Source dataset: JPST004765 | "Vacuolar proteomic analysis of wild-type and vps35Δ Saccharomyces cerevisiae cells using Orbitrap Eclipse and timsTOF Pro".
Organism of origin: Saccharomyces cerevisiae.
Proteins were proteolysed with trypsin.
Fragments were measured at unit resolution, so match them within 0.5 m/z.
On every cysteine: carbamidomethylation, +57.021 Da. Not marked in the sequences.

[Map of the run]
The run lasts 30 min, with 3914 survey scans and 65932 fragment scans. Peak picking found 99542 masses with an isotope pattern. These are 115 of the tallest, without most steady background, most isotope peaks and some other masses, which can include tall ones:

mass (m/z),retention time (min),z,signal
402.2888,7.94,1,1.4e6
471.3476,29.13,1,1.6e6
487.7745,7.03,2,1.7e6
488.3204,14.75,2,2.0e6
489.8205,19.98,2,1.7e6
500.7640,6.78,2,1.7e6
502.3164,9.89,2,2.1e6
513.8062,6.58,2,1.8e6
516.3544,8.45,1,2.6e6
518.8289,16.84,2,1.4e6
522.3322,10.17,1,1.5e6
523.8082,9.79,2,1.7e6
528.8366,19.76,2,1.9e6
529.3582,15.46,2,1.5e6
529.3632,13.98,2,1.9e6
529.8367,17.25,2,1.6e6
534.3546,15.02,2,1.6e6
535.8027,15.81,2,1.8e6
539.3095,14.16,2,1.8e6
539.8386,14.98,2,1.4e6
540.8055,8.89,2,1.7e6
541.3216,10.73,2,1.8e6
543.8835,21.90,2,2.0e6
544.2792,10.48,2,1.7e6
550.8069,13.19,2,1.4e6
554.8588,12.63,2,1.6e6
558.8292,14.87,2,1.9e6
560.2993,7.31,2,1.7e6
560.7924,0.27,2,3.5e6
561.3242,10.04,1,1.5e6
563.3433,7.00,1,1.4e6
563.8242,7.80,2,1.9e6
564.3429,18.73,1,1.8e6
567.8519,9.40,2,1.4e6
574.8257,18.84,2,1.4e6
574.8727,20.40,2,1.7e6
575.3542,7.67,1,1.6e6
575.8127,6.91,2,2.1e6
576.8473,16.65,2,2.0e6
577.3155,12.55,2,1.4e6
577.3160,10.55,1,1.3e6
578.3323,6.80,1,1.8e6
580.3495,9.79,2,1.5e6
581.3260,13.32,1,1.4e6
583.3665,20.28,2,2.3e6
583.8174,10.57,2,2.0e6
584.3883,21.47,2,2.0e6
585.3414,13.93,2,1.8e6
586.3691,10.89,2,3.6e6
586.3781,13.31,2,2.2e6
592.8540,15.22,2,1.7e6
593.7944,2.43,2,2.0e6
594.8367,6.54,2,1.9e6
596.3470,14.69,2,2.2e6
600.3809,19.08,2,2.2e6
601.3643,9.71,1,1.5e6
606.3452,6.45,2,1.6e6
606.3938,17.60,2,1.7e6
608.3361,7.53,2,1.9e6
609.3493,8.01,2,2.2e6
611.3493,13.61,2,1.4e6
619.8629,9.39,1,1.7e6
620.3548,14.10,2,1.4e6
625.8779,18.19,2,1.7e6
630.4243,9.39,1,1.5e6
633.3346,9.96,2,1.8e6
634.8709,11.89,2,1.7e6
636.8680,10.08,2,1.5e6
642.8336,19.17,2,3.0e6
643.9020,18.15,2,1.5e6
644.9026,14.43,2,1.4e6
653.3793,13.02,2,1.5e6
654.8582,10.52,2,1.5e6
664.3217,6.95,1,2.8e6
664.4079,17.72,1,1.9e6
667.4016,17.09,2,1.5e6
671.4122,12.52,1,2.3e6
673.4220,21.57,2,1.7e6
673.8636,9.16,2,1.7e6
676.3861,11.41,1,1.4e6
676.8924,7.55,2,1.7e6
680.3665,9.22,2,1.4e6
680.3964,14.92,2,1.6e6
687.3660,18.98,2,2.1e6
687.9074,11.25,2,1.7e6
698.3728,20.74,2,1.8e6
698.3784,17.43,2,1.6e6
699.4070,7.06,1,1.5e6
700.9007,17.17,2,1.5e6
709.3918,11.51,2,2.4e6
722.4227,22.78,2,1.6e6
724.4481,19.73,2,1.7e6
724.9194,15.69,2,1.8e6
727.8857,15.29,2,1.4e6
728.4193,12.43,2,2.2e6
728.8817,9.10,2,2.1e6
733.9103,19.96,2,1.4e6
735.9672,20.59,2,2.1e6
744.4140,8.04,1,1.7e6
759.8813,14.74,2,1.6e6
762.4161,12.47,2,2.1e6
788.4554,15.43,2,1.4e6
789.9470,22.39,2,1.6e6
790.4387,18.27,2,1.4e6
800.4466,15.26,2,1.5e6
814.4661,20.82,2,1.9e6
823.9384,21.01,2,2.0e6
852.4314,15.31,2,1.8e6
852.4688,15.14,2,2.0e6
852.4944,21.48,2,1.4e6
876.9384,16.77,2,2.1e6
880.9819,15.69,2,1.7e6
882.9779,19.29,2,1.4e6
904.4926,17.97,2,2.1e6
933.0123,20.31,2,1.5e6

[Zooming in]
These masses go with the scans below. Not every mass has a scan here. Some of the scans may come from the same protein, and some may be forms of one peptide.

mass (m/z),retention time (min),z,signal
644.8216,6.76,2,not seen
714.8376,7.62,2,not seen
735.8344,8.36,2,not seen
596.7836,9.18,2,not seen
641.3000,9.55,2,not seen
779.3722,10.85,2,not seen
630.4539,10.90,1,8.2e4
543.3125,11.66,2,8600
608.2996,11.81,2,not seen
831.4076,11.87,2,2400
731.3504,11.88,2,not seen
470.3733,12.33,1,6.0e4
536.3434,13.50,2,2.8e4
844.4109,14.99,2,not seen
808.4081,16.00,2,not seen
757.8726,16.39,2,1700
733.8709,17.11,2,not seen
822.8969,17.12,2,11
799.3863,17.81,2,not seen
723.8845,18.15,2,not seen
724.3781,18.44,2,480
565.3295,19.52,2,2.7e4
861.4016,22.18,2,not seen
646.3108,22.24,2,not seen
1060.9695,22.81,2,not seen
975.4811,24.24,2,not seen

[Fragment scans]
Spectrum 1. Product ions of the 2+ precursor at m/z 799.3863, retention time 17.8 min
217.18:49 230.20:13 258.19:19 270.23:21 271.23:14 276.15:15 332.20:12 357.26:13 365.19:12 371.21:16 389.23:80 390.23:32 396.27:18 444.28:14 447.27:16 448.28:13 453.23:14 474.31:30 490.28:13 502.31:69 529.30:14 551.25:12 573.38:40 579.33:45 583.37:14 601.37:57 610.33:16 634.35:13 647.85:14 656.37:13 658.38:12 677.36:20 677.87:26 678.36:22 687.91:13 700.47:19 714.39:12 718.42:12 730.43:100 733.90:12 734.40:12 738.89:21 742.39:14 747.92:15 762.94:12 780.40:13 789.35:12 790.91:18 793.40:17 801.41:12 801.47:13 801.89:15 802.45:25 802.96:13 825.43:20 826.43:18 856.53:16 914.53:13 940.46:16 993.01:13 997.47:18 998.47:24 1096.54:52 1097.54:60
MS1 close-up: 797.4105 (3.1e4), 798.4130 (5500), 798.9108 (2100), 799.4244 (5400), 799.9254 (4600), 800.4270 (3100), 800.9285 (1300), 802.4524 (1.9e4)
Best hit: MISGIVGDGSAYNWK
Confidence: firm
Next best: none close
Assigned peaks: y3 +NWK at 447.27; y4 +Y at 610.33; y7 +GSA at 825.43; y8 +D at 940.46; y9 +G at 997.47; y10 +V at 1096.54; y13^2 +SGI at 677.36; y14^2 +I at 733.90; b3 +MIS at 332.20; b4 +G at 389.23; b5 +I at 502.31; b6 +V at 601.37; b7 +G at 658.38; b4-H2O at 371.21; b6-H2O at 583.37; a2 at 217.18; a5 at 474.31; a6 at 573.38; a9 at 802.45

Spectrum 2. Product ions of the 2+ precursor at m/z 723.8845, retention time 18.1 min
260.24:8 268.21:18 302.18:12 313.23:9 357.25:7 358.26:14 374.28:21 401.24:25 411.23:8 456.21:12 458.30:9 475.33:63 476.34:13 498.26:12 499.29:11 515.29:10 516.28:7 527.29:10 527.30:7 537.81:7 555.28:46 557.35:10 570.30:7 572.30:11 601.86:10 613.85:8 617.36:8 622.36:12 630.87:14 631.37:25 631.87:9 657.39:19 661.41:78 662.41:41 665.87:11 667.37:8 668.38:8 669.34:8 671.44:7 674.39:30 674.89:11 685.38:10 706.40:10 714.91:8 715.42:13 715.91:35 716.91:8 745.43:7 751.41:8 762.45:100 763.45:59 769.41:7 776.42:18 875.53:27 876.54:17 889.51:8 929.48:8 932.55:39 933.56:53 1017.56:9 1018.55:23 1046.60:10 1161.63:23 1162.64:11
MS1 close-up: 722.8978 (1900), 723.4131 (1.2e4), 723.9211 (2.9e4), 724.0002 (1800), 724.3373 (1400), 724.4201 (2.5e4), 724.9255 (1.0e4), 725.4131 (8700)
Best hit: VSVDNGLTWTNLK
Confidence: firm
Next best: none close
Assigned peaks: y2 +LK at 260.24; y3 +N at 374.28; y4 +T at 475.33; y5 +W at 661.41; y6 +T at 762.45; y7 +L at 875.53; y8 +G at 932.55; y9 +N at 1046.60; y10 +D at 1161.63; y11^2 +V at 630.87; y12^2 +S at 674.39; b4 at 401.24; b5 +N at 515.29; b6 +G at 572.30; b7 +L at 685.38; y3-NH3 at 357.25; y4-NH3 at 458.30; y6-NH3 at 745.43; b3-H2O at 268.21; b5-NH3 at 498.26; b6-NH3 at 555.28; b7-H2O at 667.37; b8-NH3 at 769.41; a7 at 657.39; p-H2O^2 at 714.91; y4 iso1 at 476.34; y5 iso1 at 662.41; y6 iso1 at 763.45; y7 iso1 at 876.54; y10 iso1 at 1162.64

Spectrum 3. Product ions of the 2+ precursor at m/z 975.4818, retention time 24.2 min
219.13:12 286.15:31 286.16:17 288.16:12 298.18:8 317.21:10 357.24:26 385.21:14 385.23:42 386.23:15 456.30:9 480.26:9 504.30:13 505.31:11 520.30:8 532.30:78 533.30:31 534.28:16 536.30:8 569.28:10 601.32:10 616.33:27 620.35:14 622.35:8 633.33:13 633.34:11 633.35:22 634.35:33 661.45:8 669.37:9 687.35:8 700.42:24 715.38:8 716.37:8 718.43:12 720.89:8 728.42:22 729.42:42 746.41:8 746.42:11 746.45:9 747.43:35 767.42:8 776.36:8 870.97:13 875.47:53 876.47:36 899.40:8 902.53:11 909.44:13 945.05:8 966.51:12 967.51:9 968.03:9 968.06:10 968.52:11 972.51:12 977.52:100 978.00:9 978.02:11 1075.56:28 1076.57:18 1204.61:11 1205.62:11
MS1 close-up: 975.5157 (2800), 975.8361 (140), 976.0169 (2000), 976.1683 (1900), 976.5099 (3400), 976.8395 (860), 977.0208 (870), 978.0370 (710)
Best hit: PGMVFTIEPMINEGTWK
Confidence: firm
Next best: none close
Assigned peaks: y5 at 620.35; y9 at 1075.56; y10 +E at 1204.61; b3 +PGM at 286.15; b4 +V at 385.23; b5 +F at 532.30; b6 +T at 633.35; b7 +I at 746.42; b8 +E at 875.47; b9 +P at 972.51; y6-H2O at 716.37; b7-H2O at 728.42; a4 at 357.24; a5 at 504.30; a7 at 718.43; p-H2O^2 at 966.51; b4 iso1 at 386.23; b5 iso1 at 533.30; b8 iso1 at 876.47; y9 iso1 at 1076.57

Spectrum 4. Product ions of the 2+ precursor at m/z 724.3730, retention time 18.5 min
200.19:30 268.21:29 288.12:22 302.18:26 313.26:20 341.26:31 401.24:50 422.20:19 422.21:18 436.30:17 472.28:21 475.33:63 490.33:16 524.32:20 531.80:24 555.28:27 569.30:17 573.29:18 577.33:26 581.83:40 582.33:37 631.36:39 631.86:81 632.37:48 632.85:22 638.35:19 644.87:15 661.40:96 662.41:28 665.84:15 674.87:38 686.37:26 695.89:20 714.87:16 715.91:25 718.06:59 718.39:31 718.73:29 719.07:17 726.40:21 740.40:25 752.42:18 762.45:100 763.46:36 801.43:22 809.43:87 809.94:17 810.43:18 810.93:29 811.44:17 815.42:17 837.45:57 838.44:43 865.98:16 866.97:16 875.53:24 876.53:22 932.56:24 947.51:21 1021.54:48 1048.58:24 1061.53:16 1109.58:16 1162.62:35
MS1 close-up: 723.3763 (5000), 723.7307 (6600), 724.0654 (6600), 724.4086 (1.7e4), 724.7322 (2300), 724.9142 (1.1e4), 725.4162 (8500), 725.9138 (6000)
Against scan 2, the neutral mass is about 0.98 Da heavier. Shared peaks include scan 2's b4, y4, y5, y6, y7, y8, y11^2 and y12^2.
Best hit: VSVDN(+0.98)GLTWTNLK
Confidence: firm
Next best: none close
Assigned peaks: y4 at 475.33; y5 +W at 661.40; y6 +T at 762.45; y7 +L at 875.53; y8 +G at 932.56; y9^2 +N(+0.98) at 524.32; y10 +D at 1162.62; y10^2 at 581.83; y11^2 +V at 631.36; y12^2 +S at 674.87; b4 at 401.24; b6 +N(+0.98)G at 573.29; b7 +L at 686.37; b3-H2O at 268.21; b6-H2O at 555.28; y5 iso1 at 662.41; y6 iso1 at 763.46

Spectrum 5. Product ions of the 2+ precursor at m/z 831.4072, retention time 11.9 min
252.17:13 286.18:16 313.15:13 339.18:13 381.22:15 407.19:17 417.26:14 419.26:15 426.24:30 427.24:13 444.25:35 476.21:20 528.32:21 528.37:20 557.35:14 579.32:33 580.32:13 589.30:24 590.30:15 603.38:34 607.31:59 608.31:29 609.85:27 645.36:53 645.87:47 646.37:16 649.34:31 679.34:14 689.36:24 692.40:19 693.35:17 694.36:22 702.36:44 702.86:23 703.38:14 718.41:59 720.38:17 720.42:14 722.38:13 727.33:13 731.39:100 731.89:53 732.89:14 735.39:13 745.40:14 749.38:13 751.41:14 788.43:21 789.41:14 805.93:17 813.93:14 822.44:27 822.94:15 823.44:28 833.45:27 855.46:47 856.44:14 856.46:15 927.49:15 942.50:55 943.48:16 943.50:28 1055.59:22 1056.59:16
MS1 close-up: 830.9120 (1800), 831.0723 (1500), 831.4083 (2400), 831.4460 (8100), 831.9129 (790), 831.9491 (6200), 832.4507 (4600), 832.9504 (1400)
Best hit: SIGDAYISHDGGQTIK
Confidence: firm
Next best: none close
Assigned peaks: y6 at 603.38; y7 +D at 718.41; y8 +H at 855.46; y9 +S at 942.50; y10 +I at 1055.59; y11^2 +Y at 609.85; y12^2 +A at 645.36; y13^2 +D at 702.86; y14^2 +G at 731.39; b5 at 444.25; b6 +Y at 607.31; b7 +I at 720.38; b5-H2O at 426.24; b6-H2O at 589.30; b7-H2O at 702.36; a6 at 579.32; a7 at 692.40; y5-H2O or y10^2 at 528.32; p-H2O^2 at 822.44; b6 iso1 at 608.31; y8 iso1 at 856.44; y9 iso1 at 943.48; y10 iso1 at 1056.59

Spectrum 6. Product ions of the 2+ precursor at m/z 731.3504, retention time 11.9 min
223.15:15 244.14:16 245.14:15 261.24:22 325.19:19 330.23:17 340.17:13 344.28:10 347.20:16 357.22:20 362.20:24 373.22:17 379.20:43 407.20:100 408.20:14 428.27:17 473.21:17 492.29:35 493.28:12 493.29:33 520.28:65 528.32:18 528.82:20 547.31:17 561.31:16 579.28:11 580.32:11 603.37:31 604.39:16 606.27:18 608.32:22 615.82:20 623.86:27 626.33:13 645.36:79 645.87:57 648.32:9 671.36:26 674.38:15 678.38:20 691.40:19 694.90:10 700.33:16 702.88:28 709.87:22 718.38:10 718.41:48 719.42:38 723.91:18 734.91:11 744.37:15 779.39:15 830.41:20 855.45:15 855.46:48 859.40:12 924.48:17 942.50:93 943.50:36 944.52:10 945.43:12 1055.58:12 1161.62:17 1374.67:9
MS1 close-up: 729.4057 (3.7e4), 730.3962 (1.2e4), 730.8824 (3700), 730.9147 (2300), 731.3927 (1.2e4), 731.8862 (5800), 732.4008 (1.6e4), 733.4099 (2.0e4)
Compared with scan 5, this peptide measures about 200.11 Da lighter. Shared peaks include that scan's y6, y7, y8, y9, y10, y12^2 and y13^2. Shifted by that mass: that scan's b5 to 244.14 (b3 here), b6 to 407.20 (b4 here), b7 to 520.28 (b5 here).
Best hit: GDAYISHDGGQTIK
Confidence: firm
Next best: none close
Assigned peaks: y6 at 603.37; y7 +D at 718.41; y8 +H at 855.46; y8^2 at 428.27; y9 +S at 942.50; y10 +I at 1055.58; y12^2 +AY at 645.36; y13^2 +D at 702.88; b3 +GDA at 244.14; b4 +Y at 407.20; b5 +I at 520.28; b7 +SH at 744.37; b8 +D at 859.40; y3-NH3 at 344.28; y9-H2O at 924.48; a4 at 379.20; a5 at 492.29; a6 at 579.28; a10 at 945.43; y5-H2O or y10^2 at 528.32; b4 iso1 at 408.20; y6 iso1 at 604.39; y9 iso1 at 943.50

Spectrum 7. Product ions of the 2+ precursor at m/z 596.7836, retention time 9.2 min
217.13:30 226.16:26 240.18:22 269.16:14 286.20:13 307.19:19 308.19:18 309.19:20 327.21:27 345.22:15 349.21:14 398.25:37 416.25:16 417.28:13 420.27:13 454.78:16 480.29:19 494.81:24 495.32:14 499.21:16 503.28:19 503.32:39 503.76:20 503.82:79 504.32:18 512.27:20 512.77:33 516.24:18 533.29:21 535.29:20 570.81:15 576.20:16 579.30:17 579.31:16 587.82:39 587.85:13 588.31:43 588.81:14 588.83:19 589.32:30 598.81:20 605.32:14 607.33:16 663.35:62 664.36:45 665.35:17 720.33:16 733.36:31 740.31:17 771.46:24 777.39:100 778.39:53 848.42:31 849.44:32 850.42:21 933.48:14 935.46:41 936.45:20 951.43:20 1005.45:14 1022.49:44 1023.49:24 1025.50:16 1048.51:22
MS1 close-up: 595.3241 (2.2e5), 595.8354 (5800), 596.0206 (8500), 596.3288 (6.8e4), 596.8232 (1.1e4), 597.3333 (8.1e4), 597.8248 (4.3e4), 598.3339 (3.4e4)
Best hit: GLSSANGADICK
Confidence: firm
Next best: none close
Assigned peaks: y2 +CK at 307.19; y3 +I at 420.27; y4 +D at 535.29; y6 +GA at 663.35; y7 +N at 777.39; y8 +A at 848.42; y9 +S at 935.46; y10 +S at 1022.49; b4 at 345.22; b5 +A at 416.25; y10-NH3 at 1005.45; b3-H2O at 240.18; b4-H2O at 327.21; b5-H2O at 398.25; b6-H2O at 512.27; p-H2O^2 at 587.82; y7 iso1 at 778.39; y9 iso1 at 936.45; y10 iso1 at 1023.49

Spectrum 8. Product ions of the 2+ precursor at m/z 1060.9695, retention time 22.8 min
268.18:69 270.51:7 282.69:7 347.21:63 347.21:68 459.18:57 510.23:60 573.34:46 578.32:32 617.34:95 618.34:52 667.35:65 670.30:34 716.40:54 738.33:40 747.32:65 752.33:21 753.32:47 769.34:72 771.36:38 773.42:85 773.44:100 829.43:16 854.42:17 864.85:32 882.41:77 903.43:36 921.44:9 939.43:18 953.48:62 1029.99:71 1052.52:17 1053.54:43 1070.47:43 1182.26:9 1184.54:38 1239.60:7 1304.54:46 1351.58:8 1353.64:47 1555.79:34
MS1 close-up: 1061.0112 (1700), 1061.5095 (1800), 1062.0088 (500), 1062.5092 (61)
Best hit: DTYSSGSALGMMFGVGNVGDR
Confidence: good
Next best: none close
Assigned peaks: y3 +GDR at 347.21; y6 +GNV at 617.34; y7 +V at 716.40; y8 +G at 773.44; y12 at 1239.60; b8 at 769.34; b9 +L at 882.41; b10 +G at 939.43; b11 +M at 1070.47; b8-NH3 at 752.33; b10-H2O at 921.44; a7 at 670.30; a9 at 854.42

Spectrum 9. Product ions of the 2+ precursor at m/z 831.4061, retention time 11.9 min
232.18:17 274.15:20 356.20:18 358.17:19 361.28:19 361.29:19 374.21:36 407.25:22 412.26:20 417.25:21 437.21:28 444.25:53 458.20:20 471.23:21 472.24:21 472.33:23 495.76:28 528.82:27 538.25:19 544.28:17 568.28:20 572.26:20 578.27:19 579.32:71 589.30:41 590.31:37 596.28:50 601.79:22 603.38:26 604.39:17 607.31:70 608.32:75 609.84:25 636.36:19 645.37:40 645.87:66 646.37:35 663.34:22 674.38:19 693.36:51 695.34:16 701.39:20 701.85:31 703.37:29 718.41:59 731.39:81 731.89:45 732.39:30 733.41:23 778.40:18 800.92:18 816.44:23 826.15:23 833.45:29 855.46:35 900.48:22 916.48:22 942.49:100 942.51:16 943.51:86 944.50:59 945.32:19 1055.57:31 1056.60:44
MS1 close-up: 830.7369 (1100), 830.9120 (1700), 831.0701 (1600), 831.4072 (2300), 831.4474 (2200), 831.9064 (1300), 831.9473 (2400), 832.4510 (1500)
The same precursor as scan 5 and at about the same time. Shared peaks include scan 5's y6, y7, y8, y9, y10, y11^2, y12^2 and y14^2.
Best hit: SIGDAYISHDGGQTIK
Confidence: firm
Next best: none close
Assigned peaks: y3 +TIK at 361.29; y6 +GGQ at 603.38; y7 +D at 718.41; y8 +H at 855.46; y9 +S at 942.49; y10 +I at 1055.57; y11^2 +Y at 609.84; y12^2 +A at 645.37; y14^2 +GD at 731.39; b5 at 444.25; b6 +Y at 607.31; b14^2 at 701.85; y4-NH3 at 472.33; y7-NH3 at 701.39; b6-H2O at 589.30; a6 at 579.32; a9 at 916.48

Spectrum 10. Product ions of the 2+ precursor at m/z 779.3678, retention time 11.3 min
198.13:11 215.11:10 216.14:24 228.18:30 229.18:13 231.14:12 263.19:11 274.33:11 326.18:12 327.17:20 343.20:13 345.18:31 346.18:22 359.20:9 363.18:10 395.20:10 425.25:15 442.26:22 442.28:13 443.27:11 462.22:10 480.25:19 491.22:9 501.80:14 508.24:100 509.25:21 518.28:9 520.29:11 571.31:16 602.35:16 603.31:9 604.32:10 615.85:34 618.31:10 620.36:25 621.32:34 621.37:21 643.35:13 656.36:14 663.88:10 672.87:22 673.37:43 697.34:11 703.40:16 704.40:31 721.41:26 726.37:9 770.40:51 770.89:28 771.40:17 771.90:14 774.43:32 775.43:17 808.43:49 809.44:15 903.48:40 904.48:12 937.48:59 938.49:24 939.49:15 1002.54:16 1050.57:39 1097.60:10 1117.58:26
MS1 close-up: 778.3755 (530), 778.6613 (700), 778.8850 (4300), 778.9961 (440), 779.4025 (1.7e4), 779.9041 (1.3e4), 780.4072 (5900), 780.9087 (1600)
Best hit: NTEYIESTGSTIDK
Confidence: firm
Next best: none close
Assigned peaks: y6 at 620.36; y7 +T at 721.41; y8 +S at 808.43; y9 +E at 937.48; y10 +I at 1050.57; b2 +NT at 216.14; b3 +E at 345.18; b4 +Y at 508.24; b5 +I at 621.32; y6-H2O at 602.35; y7-H2O at 703.40; y7-NH3 at 704.40; b2-H2O at 198.13; b3-H2O at 327.17; b4-NH3 at 491.22; b5-NH3 at 604.32; a4 at 480.25; p-H2O^2 at 770.40; b4 iso1 at 509.25; y8 iso1 at 809.44

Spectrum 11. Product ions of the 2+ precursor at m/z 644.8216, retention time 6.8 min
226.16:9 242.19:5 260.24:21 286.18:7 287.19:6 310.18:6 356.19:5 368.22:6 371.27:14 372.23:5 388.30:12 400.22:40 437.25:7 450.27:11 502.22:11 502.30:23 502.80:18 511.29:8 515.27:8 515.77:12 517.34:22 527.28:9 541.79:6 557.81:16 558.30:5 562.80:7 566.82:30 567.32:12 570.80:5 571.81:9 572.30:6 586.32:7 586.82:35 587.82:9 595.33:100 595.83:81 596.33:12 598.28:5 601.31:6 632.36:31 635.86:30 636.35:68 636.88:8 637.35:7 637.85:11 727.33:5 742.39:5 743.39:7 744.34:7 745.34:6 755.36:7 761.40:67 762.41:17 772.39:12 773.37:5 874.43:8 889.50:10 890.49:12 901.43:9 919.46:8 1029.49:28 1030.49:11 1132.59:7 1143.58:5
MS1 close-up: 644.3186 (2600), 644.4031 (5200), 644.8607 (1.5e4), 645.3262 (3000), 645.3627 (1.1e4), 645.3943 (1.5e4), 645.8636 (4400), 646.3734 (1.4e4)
Best hit: VGENKEDEQLK
Confidence: firm
Next best: none close
Assigned peaks: y2 +LK at 260.24; y3 +Q at 388.30; y4 +E at 517.34; y5 +D at 632.36; y6 +E at 761.40; y7 +K at 889.50; y8^2 +N at 502.30; y9 +E at 1132.59; y9^2 at 566.82; y10^2 +G at 595.33; b3 +VGE at 286.18; b4 +N at 400.22; b7 +KED at 772.39; b8 +E at 901.43; b9 +Q at 1029.49; b9^2 at 515.27; b10^2 +L at 571.81; y2-H2O at 242.19; y3-NH3 at 371.27; y6-H2O at 743.39; y9-H2O^2 at 557.81; y10-H2O^2 at 586.32; b5-NH3 at 511.29; b7-NH3 at 755.36; p-H2O^2 at 635.86; y6 iso1 at 762.41; b7 iso1 at 773.37; b9 iso1 at 1030.49

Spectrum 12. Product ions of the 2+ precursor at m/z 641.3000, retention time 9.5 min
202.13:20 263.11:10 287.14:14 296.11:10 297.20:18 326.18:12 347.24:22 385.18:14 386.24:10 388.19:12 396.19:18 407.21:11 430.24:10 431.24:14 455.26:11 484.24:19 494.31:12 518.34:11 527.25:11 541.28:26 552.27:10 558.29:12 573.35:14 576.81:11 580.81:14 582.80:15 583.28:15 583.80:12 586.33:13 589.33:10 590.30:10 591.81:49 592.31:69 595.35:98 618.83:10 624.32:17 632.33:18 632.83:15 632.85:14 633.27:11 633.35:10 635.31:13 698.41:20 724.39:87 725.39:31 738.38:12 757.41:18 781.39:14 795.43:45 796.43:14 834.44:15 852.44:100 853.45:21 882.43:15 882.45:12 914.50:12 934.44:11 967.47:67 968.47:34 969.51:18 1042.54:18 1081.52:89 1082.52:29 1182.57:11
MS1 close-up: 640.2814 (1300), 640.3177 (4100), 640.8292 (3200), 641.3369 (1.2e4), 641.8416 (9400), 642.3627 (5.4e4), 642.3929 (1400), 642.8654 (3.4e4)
Best hit: VTNDGAEFTEAK
Confidence: firm
Next best: none close
Assigned peaks: y3 +EAK at 347.24; y5 +FT at 595.35; y6 +E at 724.39; y7 +A at 795.43; y8 +G at 852.44; y9 +D at 967.47; y9^2 at 484.24; y10 +N at 1081.52; y11 +T at 1182.57; y11^2 at 591.81; b4 at 430.24; b6 +GA at 558.29; b8 +EF at 834.44; y4-NH3 at 431.24; b3-H2O at 297.20; a3 at 287.14; b6-NH3 or y10^2 at 541.28; p-H2O^2 at 632.33; y6 iso1 at 725.39; y7 iso1 at 796.43; y8 iso1 at 853.45; y9 iso1 at 968.47; y10 iso1 at 1082.52

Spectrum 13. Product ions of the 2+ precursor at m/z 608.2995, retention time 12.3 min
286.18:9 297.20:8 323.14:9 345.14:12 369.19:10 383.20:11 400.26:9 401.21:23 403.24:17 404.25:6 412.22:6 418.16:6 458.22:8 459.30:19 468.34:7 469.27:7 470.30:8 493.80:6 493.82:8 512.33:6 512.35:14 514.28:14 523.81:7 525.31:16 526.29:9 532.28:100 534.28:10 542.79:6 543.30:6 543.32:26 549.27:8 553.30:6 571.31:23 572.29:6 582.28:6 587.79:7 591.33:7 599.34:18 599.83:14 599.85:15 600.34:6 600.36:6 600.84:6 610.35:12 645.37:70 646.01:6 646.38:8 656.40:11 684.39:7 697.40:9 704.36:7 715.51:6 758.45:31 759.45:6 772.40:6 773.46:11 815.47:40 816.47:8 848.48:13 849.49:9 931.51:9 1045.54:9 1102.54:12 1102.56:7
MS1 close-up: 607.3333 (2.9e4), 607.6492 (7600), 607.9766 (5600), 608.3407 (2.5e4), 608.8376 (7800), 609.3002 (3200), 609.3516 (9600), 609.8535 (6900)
Best hit: LGDDGLIENNR
Confidence: firm
Next best: none close
Assigned peaks: y3 +NNR at 403.24; y4 +E at 532.28; y5 +I at 645.37; y5^2 at 323.14; y6 +L at 758.45; y7 +G at 815.47; y9 +DD at 1045.54; y10 +G at 1102.54; b3 +LGD at 286.18; b4 +D at 401.21; b5 +G at 458.22; b6 +L at 571.31; b7 +I at 684.39; b4-H2O at 383.20; b6-H2O at 553.30; a7 at 656.40; y4-H2O or y9-H2O^2 at 514.28; p-H2O^2 at 599.34; y3 iso1 at 404.25; b6 iso1 at 572.29; y6 iso1 at 759.45; y7 iso1 at 816.47

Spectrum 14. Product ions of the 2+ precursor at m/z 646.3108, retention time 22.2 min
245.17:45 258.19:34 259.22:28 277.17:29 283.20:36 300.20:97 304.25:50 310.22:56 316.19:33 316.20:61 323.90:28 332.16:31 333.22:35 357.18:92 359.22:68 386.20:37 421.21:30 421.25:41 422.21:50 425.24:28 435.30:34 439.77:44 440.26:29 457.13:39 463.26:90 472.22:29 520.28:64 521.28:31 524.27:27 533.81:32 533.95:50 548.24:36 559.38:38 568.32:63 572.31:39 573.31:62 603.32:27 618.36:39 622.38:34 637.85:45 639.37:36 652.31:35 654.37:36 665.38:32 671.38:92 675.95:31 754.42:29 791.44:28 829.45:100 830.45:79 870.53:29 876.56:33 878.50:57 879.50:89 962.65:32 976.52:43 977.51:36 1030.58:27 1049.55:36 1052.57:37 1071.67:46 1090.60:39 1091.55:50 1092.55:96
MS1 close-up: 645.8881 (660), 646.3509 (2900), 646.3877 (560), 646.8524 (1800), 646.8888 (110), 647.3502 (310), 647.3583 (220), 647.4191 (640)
Best hit: SIDFSAVFDYK
Confidence: firm
Next best: none close
Assigned peaks: y2 +YK at 310.22; y3 +D at 425.24; y4 +F at 572.31; y5 +V at 671.38; y7 +SA at 829.45; y8 +F at 976.52; y9 +D at 1091.55; b3 +SID at 316.20; b4 +F at 463.26; b6-H2O at 603.32

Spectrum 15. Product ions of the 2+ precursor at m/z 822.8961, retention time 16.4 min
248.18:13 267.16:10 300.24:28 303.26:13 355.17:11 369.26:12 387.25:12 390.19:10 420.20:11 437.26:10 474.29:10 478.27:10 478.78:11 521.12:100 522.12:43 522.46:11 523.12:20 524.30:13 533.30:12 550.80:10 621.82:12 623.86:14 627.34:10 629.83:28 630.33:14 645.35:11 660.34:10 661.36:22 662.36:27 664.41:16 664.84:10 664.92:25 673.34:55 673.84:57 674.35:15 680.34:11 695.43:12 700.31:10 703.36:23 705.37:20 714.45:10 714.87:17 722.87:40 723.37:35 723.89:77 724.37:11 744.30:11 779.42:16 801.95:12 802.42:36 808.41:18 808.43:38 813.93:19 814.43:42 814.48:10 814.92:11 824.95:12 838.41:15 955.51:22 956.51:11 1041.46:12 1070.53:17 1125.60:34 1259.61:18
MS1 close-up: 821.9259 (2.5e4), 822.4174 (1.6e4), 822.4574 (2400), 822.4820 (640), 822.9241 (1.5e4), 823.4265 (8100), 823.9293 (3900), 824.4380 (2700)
Best hit: SLVSSTDFFQDDRK
Confidence: firm
Next best: none close
Assigned peaks: y2 +RK at 303.26; y4 +DD at 533.30; y5 +Q at 661.36; y6 +F at 808.43; y7 +F at 955.51; y7^2 at 478.27; y8 +D at 1070.53; y10^2 +ST at 629.83; y11^2 +S at 673.34; y12^2 +V at 722.87; y13^2 +L at 779.42; b3 +SLV at 300.24; b4 +S at 387.25; b5 +S at 474.29; b4-H2O at 369.26; a7 at 662.36; p-H2O^2 at 813.93; y7 iso1 at 956.51

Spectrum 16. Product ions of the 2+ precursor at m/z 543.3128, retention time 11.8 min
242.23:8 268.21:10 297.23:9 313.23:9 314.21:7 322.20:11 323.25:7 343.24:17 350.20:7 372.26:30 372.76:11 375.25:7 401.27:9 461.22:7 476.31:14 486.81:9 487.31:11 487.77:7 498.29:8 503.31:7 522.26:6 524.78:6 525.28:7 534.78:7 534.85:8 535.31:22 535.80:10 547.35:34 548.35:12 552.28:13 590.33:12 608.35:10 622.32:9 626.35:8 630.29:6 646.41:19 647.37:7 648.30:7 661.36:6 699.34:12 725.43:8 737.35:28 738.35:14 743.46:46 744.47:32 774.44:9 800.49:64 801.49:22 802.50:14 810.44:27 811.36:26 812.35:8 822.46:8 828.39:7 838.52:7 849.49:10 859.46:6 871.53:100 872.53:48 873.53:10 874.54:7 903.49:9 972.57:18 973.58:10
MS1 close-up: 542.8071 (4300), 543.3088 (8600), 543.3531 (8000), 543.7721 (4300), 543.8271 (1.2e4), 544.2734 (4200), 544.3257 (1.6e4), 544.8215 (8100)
Best hit: LTAGPVATEVK
Confidence: firm
Next best: none close
Assigned peaks: y3 +EVK at 375.25; y4 +T at 476.31; y5 +A at 547.35; y6 +V at 646.41; y7 +P at 743.46; y7^2 at 372.26; y8 +G at 800.49; y9 +A at 871.53; y10 +T at 972.57; y10^2 at 486.81; b4 at 343.24; y7-H2O at 725.43; b3-H2O at 268.21; b9-H2O at 822.46; y5 iso1 at 548.35; y6 iso1 at 647.37; y8 iso1 at 801.49; y9 iso1 at 872.53; y10 iso1 at 973.58

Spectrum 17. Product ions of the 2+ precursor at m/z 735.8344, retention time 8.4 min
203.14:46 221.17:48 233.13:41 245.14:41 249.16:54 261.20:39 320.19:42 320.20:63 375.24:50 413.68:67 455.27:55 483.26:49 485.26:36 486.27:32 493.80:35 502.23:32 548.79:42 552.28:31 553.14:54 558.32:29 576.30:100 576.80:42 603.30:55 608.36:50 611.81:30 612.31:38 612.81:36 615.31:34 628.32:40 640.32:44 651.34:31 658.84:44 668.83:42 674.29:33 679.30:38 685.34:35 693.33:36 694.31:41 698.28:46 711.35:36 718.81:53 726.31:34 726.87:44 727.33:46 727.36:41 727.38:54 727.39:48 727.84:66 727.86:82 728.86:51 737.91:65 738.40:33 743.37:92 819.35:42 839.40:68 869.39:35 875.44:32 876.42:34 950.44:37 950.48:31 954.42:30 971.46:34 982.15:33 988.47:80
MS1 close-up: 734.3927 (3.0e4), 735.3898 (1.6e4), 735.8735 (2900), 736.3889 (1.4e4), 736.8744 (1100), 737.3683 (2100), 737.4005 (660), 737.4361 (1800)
Best hit: TFAYNNQQENNK
Confidence: firm
Next best: none close
Assigned peaks: y2 +NK at 261.20; y3 +N at 375.24; y8 at 988.47; y9^2 +Y at 576.30; y10^2 +A at 611.81; y11^2 +F at 685.34; b2 +TF at 249.16; b3 +A at 320.20; b4 +Y at 483.26; b6 +NN at 711.35; b7 +Q at 839.40; a2 at 221.17; p-H2O^2 at 726.87

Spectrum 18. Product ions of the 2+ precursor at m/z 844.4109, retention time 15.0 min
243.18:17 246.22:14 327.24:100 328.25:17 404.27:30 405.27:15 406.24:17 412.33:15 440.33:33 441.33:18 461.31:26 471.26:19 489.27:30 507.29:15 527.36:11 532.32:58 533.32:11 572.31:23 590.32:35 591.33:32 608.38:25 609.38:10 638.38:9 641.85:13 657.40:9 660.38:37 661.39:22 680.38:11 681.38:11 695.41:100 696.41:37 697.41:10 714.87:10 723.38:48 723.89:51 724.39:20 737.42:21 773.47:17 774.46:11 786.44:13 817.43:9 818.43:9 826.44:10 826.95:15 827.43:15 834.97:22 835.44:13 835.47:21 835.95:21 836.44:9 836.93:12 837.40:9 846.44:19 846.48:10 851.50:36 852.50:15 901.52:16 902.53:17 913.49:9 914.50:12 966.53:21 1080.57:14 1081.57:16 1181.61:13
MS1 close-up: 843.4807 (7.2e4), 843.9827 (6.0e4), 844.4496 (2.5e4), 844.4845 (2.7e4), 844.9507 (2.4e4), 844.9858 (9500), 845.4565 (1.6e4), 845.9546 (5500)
Best hit: EIYTTNDGVSFSQVK
Confidence: firm
Next best: none close
Assigned peaks: y2 +VK at 246.22; y4 +SQ at 461.31; y6 +SF at 695.41; y8 +GV at 851.50; y9 +D at 966.53; y11 +TN at 1181.61; y12^2 +T at 641.85; y13^2 +Y at 723.38; b2 +EI at 243.18; b3 +Y at 406.24; b4 +T at 507.29; b7 +TND at 837.40; b4-H2O at 489.27; b5-H2O at 590.32; y5 or b5 at 608.38; y10 or b10 at 1080.57; p-H2O^2 at 835.47; y6 iso1 at 696.41; y8 iso1 at 852.50

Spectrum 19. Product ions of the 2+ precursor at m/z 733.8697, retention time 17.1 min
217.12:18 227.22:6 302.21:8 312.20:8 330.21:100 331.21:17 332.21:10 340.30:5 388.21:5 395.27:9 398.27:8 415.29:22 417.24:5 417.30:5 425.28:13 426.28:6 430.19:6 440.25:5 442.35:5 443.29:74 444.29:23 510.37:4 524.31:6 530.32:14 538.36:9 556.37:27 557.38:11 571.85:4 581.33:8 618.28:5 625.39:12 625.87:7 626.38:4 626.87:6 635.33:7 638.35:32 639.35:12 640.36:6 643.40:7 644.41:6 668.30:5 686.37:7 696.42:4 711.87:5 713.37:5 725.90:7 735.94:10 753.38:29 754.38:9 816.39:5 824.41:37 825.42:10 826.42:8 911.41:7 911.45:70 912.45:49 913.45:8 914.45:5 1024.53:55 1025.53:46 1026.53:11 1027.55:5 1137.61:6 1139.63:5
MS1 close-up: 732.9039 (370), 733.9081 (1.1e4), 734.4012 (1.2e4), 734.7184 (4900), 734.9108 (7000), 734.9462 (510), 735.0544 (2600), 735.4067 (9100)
Best hit: SELILSADGGETFK
Confidence: firm
Next best: none close
Assigned peaks: y3 +TFK at 395.27; y4 +E at 524.31; y5 +G at 581.33; y6 +G at 638.35; y7 +D at 753.38; y8 +A at 824.41; y9 +S at 911.45; y10 +L at 1024.53; y11 +I at 1137.61; y12^2 +L at 625.87; b2 +SE at 217.12; b3 +L at 330.21; b4 +I at 443.29; b5 +L at 556.37; b6 +S at 643.40; b3-H2O at 312.20; b4-H2O at 425.28; b5-H2O at 538.36; b6-H2O at 625.39; b7-H2O at 696.42; a3 at 302.21; a4 at 415.29; b4 iso1 at 444.29; b5 iso1 at 557.38; y6 iso1 at 639.35; y7 iso1 at 754.38; y8 iso1 at 825.42; y9 iso1 at 912.45

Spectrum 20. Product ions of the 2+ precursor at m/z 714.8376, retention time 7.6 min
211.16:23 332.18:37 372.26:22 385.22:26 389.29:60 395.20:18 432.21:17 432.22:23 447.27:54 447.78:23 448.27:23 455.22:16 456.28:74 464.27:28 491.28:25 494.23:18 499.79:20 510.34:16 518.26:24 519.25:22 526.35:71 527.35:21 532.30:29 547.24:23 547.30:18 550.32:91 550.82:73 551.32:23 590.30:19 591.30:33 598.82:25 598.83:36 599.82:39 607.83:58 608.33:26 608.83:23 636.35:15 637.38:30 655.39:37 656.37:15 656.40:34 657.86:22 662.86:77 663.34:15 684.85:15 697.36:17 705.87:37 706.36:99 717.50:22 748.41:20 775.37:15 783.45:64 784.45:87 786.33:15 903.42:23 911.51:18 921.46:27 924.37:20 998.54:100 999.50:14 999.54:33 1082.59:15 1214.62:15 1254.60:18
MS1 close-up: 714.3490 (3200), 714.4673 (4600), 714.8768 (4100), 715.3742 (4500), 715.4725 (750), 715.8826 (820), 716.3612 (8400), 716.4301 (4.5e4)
Best hit: DVDTSQQEHTLR
Confidence: firm
Next best: none close
Assigned peaks: y3 +TLR at 389.29; y4 +H at 526.35; y5 +E at 655.39; y6 +Q at 783.45; y7 +Q at 911.51; y7^2 at 456.28; y8 +S at 998.54; y8^2 at 499.79; y9^2 +T at 550.32; y10 +D at 1214.62; y10^2 at 607.83; b5 at 518.26; b8 +QQE at 903.42; b11 +HTL at 1254.60; y3-NH3 at 372.26; y5-H2O at 637.38; y9-NH3 at 1082.59; p-H2O^2 at 705.87; y4 iso1 at 527.35; y5 iso1 at 656.37; y8 iso1 at 999.50

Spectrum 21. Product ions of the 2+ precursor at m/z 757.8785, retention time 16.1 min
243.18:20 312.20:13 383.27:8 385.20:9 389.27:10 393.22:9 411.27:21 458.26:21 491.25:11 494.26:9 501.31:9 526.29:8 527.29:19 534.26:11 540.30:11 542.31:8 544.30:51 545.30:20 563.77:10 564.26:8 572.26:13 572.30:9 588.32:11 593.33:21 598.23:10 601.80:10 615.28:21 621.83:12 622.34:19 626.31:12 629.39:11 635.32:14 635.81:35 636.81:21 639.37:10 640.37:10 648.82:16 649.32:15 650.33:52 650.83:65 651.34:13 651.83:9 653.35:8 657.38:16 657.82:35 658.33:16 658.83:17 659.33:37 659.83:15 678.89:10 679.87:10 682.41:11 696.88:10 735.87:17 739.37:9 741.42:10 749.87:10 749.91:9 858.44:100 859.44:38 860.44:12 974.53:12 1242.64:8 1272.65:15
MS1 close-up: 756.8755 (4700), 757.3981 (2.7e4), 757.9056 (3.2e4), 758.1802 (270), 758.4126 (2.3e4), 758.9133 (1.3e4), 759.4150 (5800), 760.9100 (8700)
Best hit: IESVDIPCDEIPK
Confidence: good
Next best: none close
Assigned peaks: y7 at 858.44; y10^2 +VDI at 593.33; y11 +S at 1272.65; b2 +IE at 243.18; b5 +SVD at 544.30; b6 +I at 657.38; b3-H2O at 312.20; b4-H2O at 411.27; b5-H2O at 526.29; b6-H2O at 639.37; a6 at 629.39; b5 iso1 at 545.30; y7 iso1 at 859.44

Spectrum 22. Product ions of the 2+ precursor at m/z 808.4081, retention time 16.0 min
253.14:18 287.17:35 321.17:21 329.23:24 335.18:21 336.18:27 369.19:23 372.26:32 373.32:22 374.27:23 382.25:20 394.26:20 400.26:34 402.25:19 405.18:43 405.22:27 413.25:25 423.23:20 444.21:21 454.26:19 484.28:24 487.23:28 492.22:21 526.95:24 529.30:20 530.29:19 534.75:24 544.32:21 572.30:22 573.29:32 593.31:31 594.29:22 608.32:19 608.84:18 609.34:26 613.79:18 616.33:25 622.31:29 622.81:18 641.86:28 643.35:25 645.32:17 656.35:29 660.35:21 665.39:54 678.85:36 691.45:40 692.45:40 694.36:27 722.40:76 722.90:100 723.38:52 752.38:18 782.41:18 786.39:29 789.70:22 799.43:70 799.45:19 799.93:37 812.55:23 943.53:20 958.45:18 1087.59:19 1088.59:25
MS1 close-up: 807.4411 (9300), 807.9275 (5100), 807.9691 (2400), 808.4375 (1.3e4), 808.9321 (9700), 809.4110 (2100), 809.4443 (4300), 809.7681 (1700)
Best hit: ATNLESGHDFGNLLK
Confidence: firm
Next best: none close
Assigned peaks: y3 +LLK at 373.32; y4 +N at 487.23; y6 +FG at 691.45; y8 +HD at 943.53; y10 +SG at 1087.59; y11^2 +E at 608.84; y12^2 +L at 665.39; y13^2 +N at 722.40; b3 +ATN at 287.17; b4 +L at 400.26; b5 +E at 529.30; b6 +S at 616.33; b13^2 at 678.85; b4-H2O at 382.25; b7-NH3 at 656.35; a4 at 372.26; a7 at 645.32; a8 at 782.41; y5 or y10^2 at 544.32; p-H2O^2 at 799.43

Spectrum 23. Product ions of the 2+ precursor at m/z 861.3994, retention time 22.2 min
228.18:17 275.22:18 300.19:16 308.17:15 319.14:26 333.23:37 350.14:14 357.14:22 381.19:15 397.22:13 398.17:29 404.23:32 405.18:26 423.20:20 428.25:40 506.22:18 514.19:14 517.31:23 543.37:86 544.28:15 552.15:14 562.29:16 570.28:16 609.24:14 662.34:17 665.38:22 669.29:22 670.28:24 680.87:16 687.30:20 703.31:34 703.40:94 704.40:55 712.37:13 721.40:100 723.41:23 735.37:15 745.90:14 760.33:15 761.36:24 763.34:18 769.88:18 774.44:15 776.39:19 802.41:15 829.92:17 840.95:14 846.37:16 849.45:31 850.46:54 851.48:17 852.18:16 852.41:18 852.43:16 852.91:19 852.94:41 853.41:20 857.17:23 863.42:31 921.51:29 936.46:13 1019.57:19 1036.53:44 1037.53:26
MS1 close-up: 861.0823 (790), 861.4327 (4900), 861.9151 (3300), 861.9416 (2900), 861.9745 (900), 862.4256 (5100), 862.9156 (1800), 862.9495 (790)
Best hit: LADQCDGLQGFLFTH
Confidence: firm
Next best: none close
Assigned peaks: y3 +FTH at 404.23; y4 +L at 517.31; y6 +GF at 721.40; y7 +Q at 849.45; y9 +GL at 1019.57; b3 +LAD at 300.19; b4 +Q at 428.25; b6 +CD at 703.40; b7 +G at 760.33; b5-H2O at 570.28; p-H2O^2 at 852.41; b6 iso1 at 704.40

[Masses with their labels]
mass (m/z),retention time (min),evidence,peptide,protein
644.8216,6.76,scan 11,VGENKEDEQLK,VTH1 (or a close relative)
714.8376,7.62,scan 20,DVDTSQQEHTLR,VTH1
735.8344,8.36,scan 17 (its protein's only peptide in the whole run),TFAYNNQQENNK,AAT1 (rests on one peptide)
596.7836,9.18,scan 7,GLSSANGADICK,VTH1 (or a close relative)
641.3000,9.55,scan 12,VTNDGAEFTEAK,VTH1 (or a close relative)
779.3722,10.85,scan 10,NTEYIESTGSTIDK,VTH1 (or a close relative)
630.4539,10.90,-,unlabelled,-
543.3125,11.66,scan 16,LTAGPVATEVK,RHO3
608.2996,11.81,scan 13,LGDDGLIENNR,VTH1 (or a close relative)
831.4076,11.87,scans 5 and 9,SIGDAYISHDGGQTIK,VTH1 (or a close relative)
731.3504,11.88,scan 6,GDAYISHDGGQTIK,VTH1 (or a close relative)
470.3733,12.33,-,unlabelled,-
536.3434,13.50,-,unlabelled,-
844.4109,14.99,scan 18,EIYTTNDGVSFSQVK,VTH1 (or a close relative)
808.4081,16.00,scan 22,ATNLESGHDFGNLLK,VTH1 (or a close relative)
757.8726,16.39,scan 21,IESVDIPCDEIPK,VTH1 (or a close relative)
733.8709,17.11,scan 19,SELILSADGGETFK,VTH1 (or a close relative)
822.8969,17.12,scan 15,SLVSSTDFFQDDRK,VTH1 (or a close relative)
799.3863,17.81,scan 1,MISGIVGDGSAYNWK,VTH1 (or a close relative)
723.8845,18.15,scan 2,VSVDNGLTWTNLK,VTH1 (or a close relative)
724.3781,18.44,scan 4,VSVDN(+0.98)GLTWTNLK,VTH1 (or a close relative)
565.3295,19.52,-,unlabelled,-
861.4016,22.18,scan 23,LADQCDGLQGFLFTH,TUB1
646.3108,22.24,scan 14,SIDFSAVFDYK,VTH1 (or a close relative)
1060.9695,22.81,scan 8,DTYSSGSALGMMFGVGNVGDR,VTH1 (or a close relative)
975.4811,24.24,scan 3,PGMVFTIEPMINEGTWK,MAP1

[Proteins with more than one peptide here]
- Scans 1, 2, 4, 5, 6, 7, 8, 9, 10, 11, 12, 13, 14, 15, 18, 19, 20, 21 and 22: 17 peptides of VPS10 homolog 1 (VTH1, P40438). These scans cover residues 158-172, 211-238, 394-406, 446-460, 563-573, 685-697, 735-750, 885-898, 929-940, 968-982, 1028-1038, 1089-1109, 1306-1317, 1409-1419 and 1506-1517 of its 1549 residues. 16 of the peptides could also come from a close relative.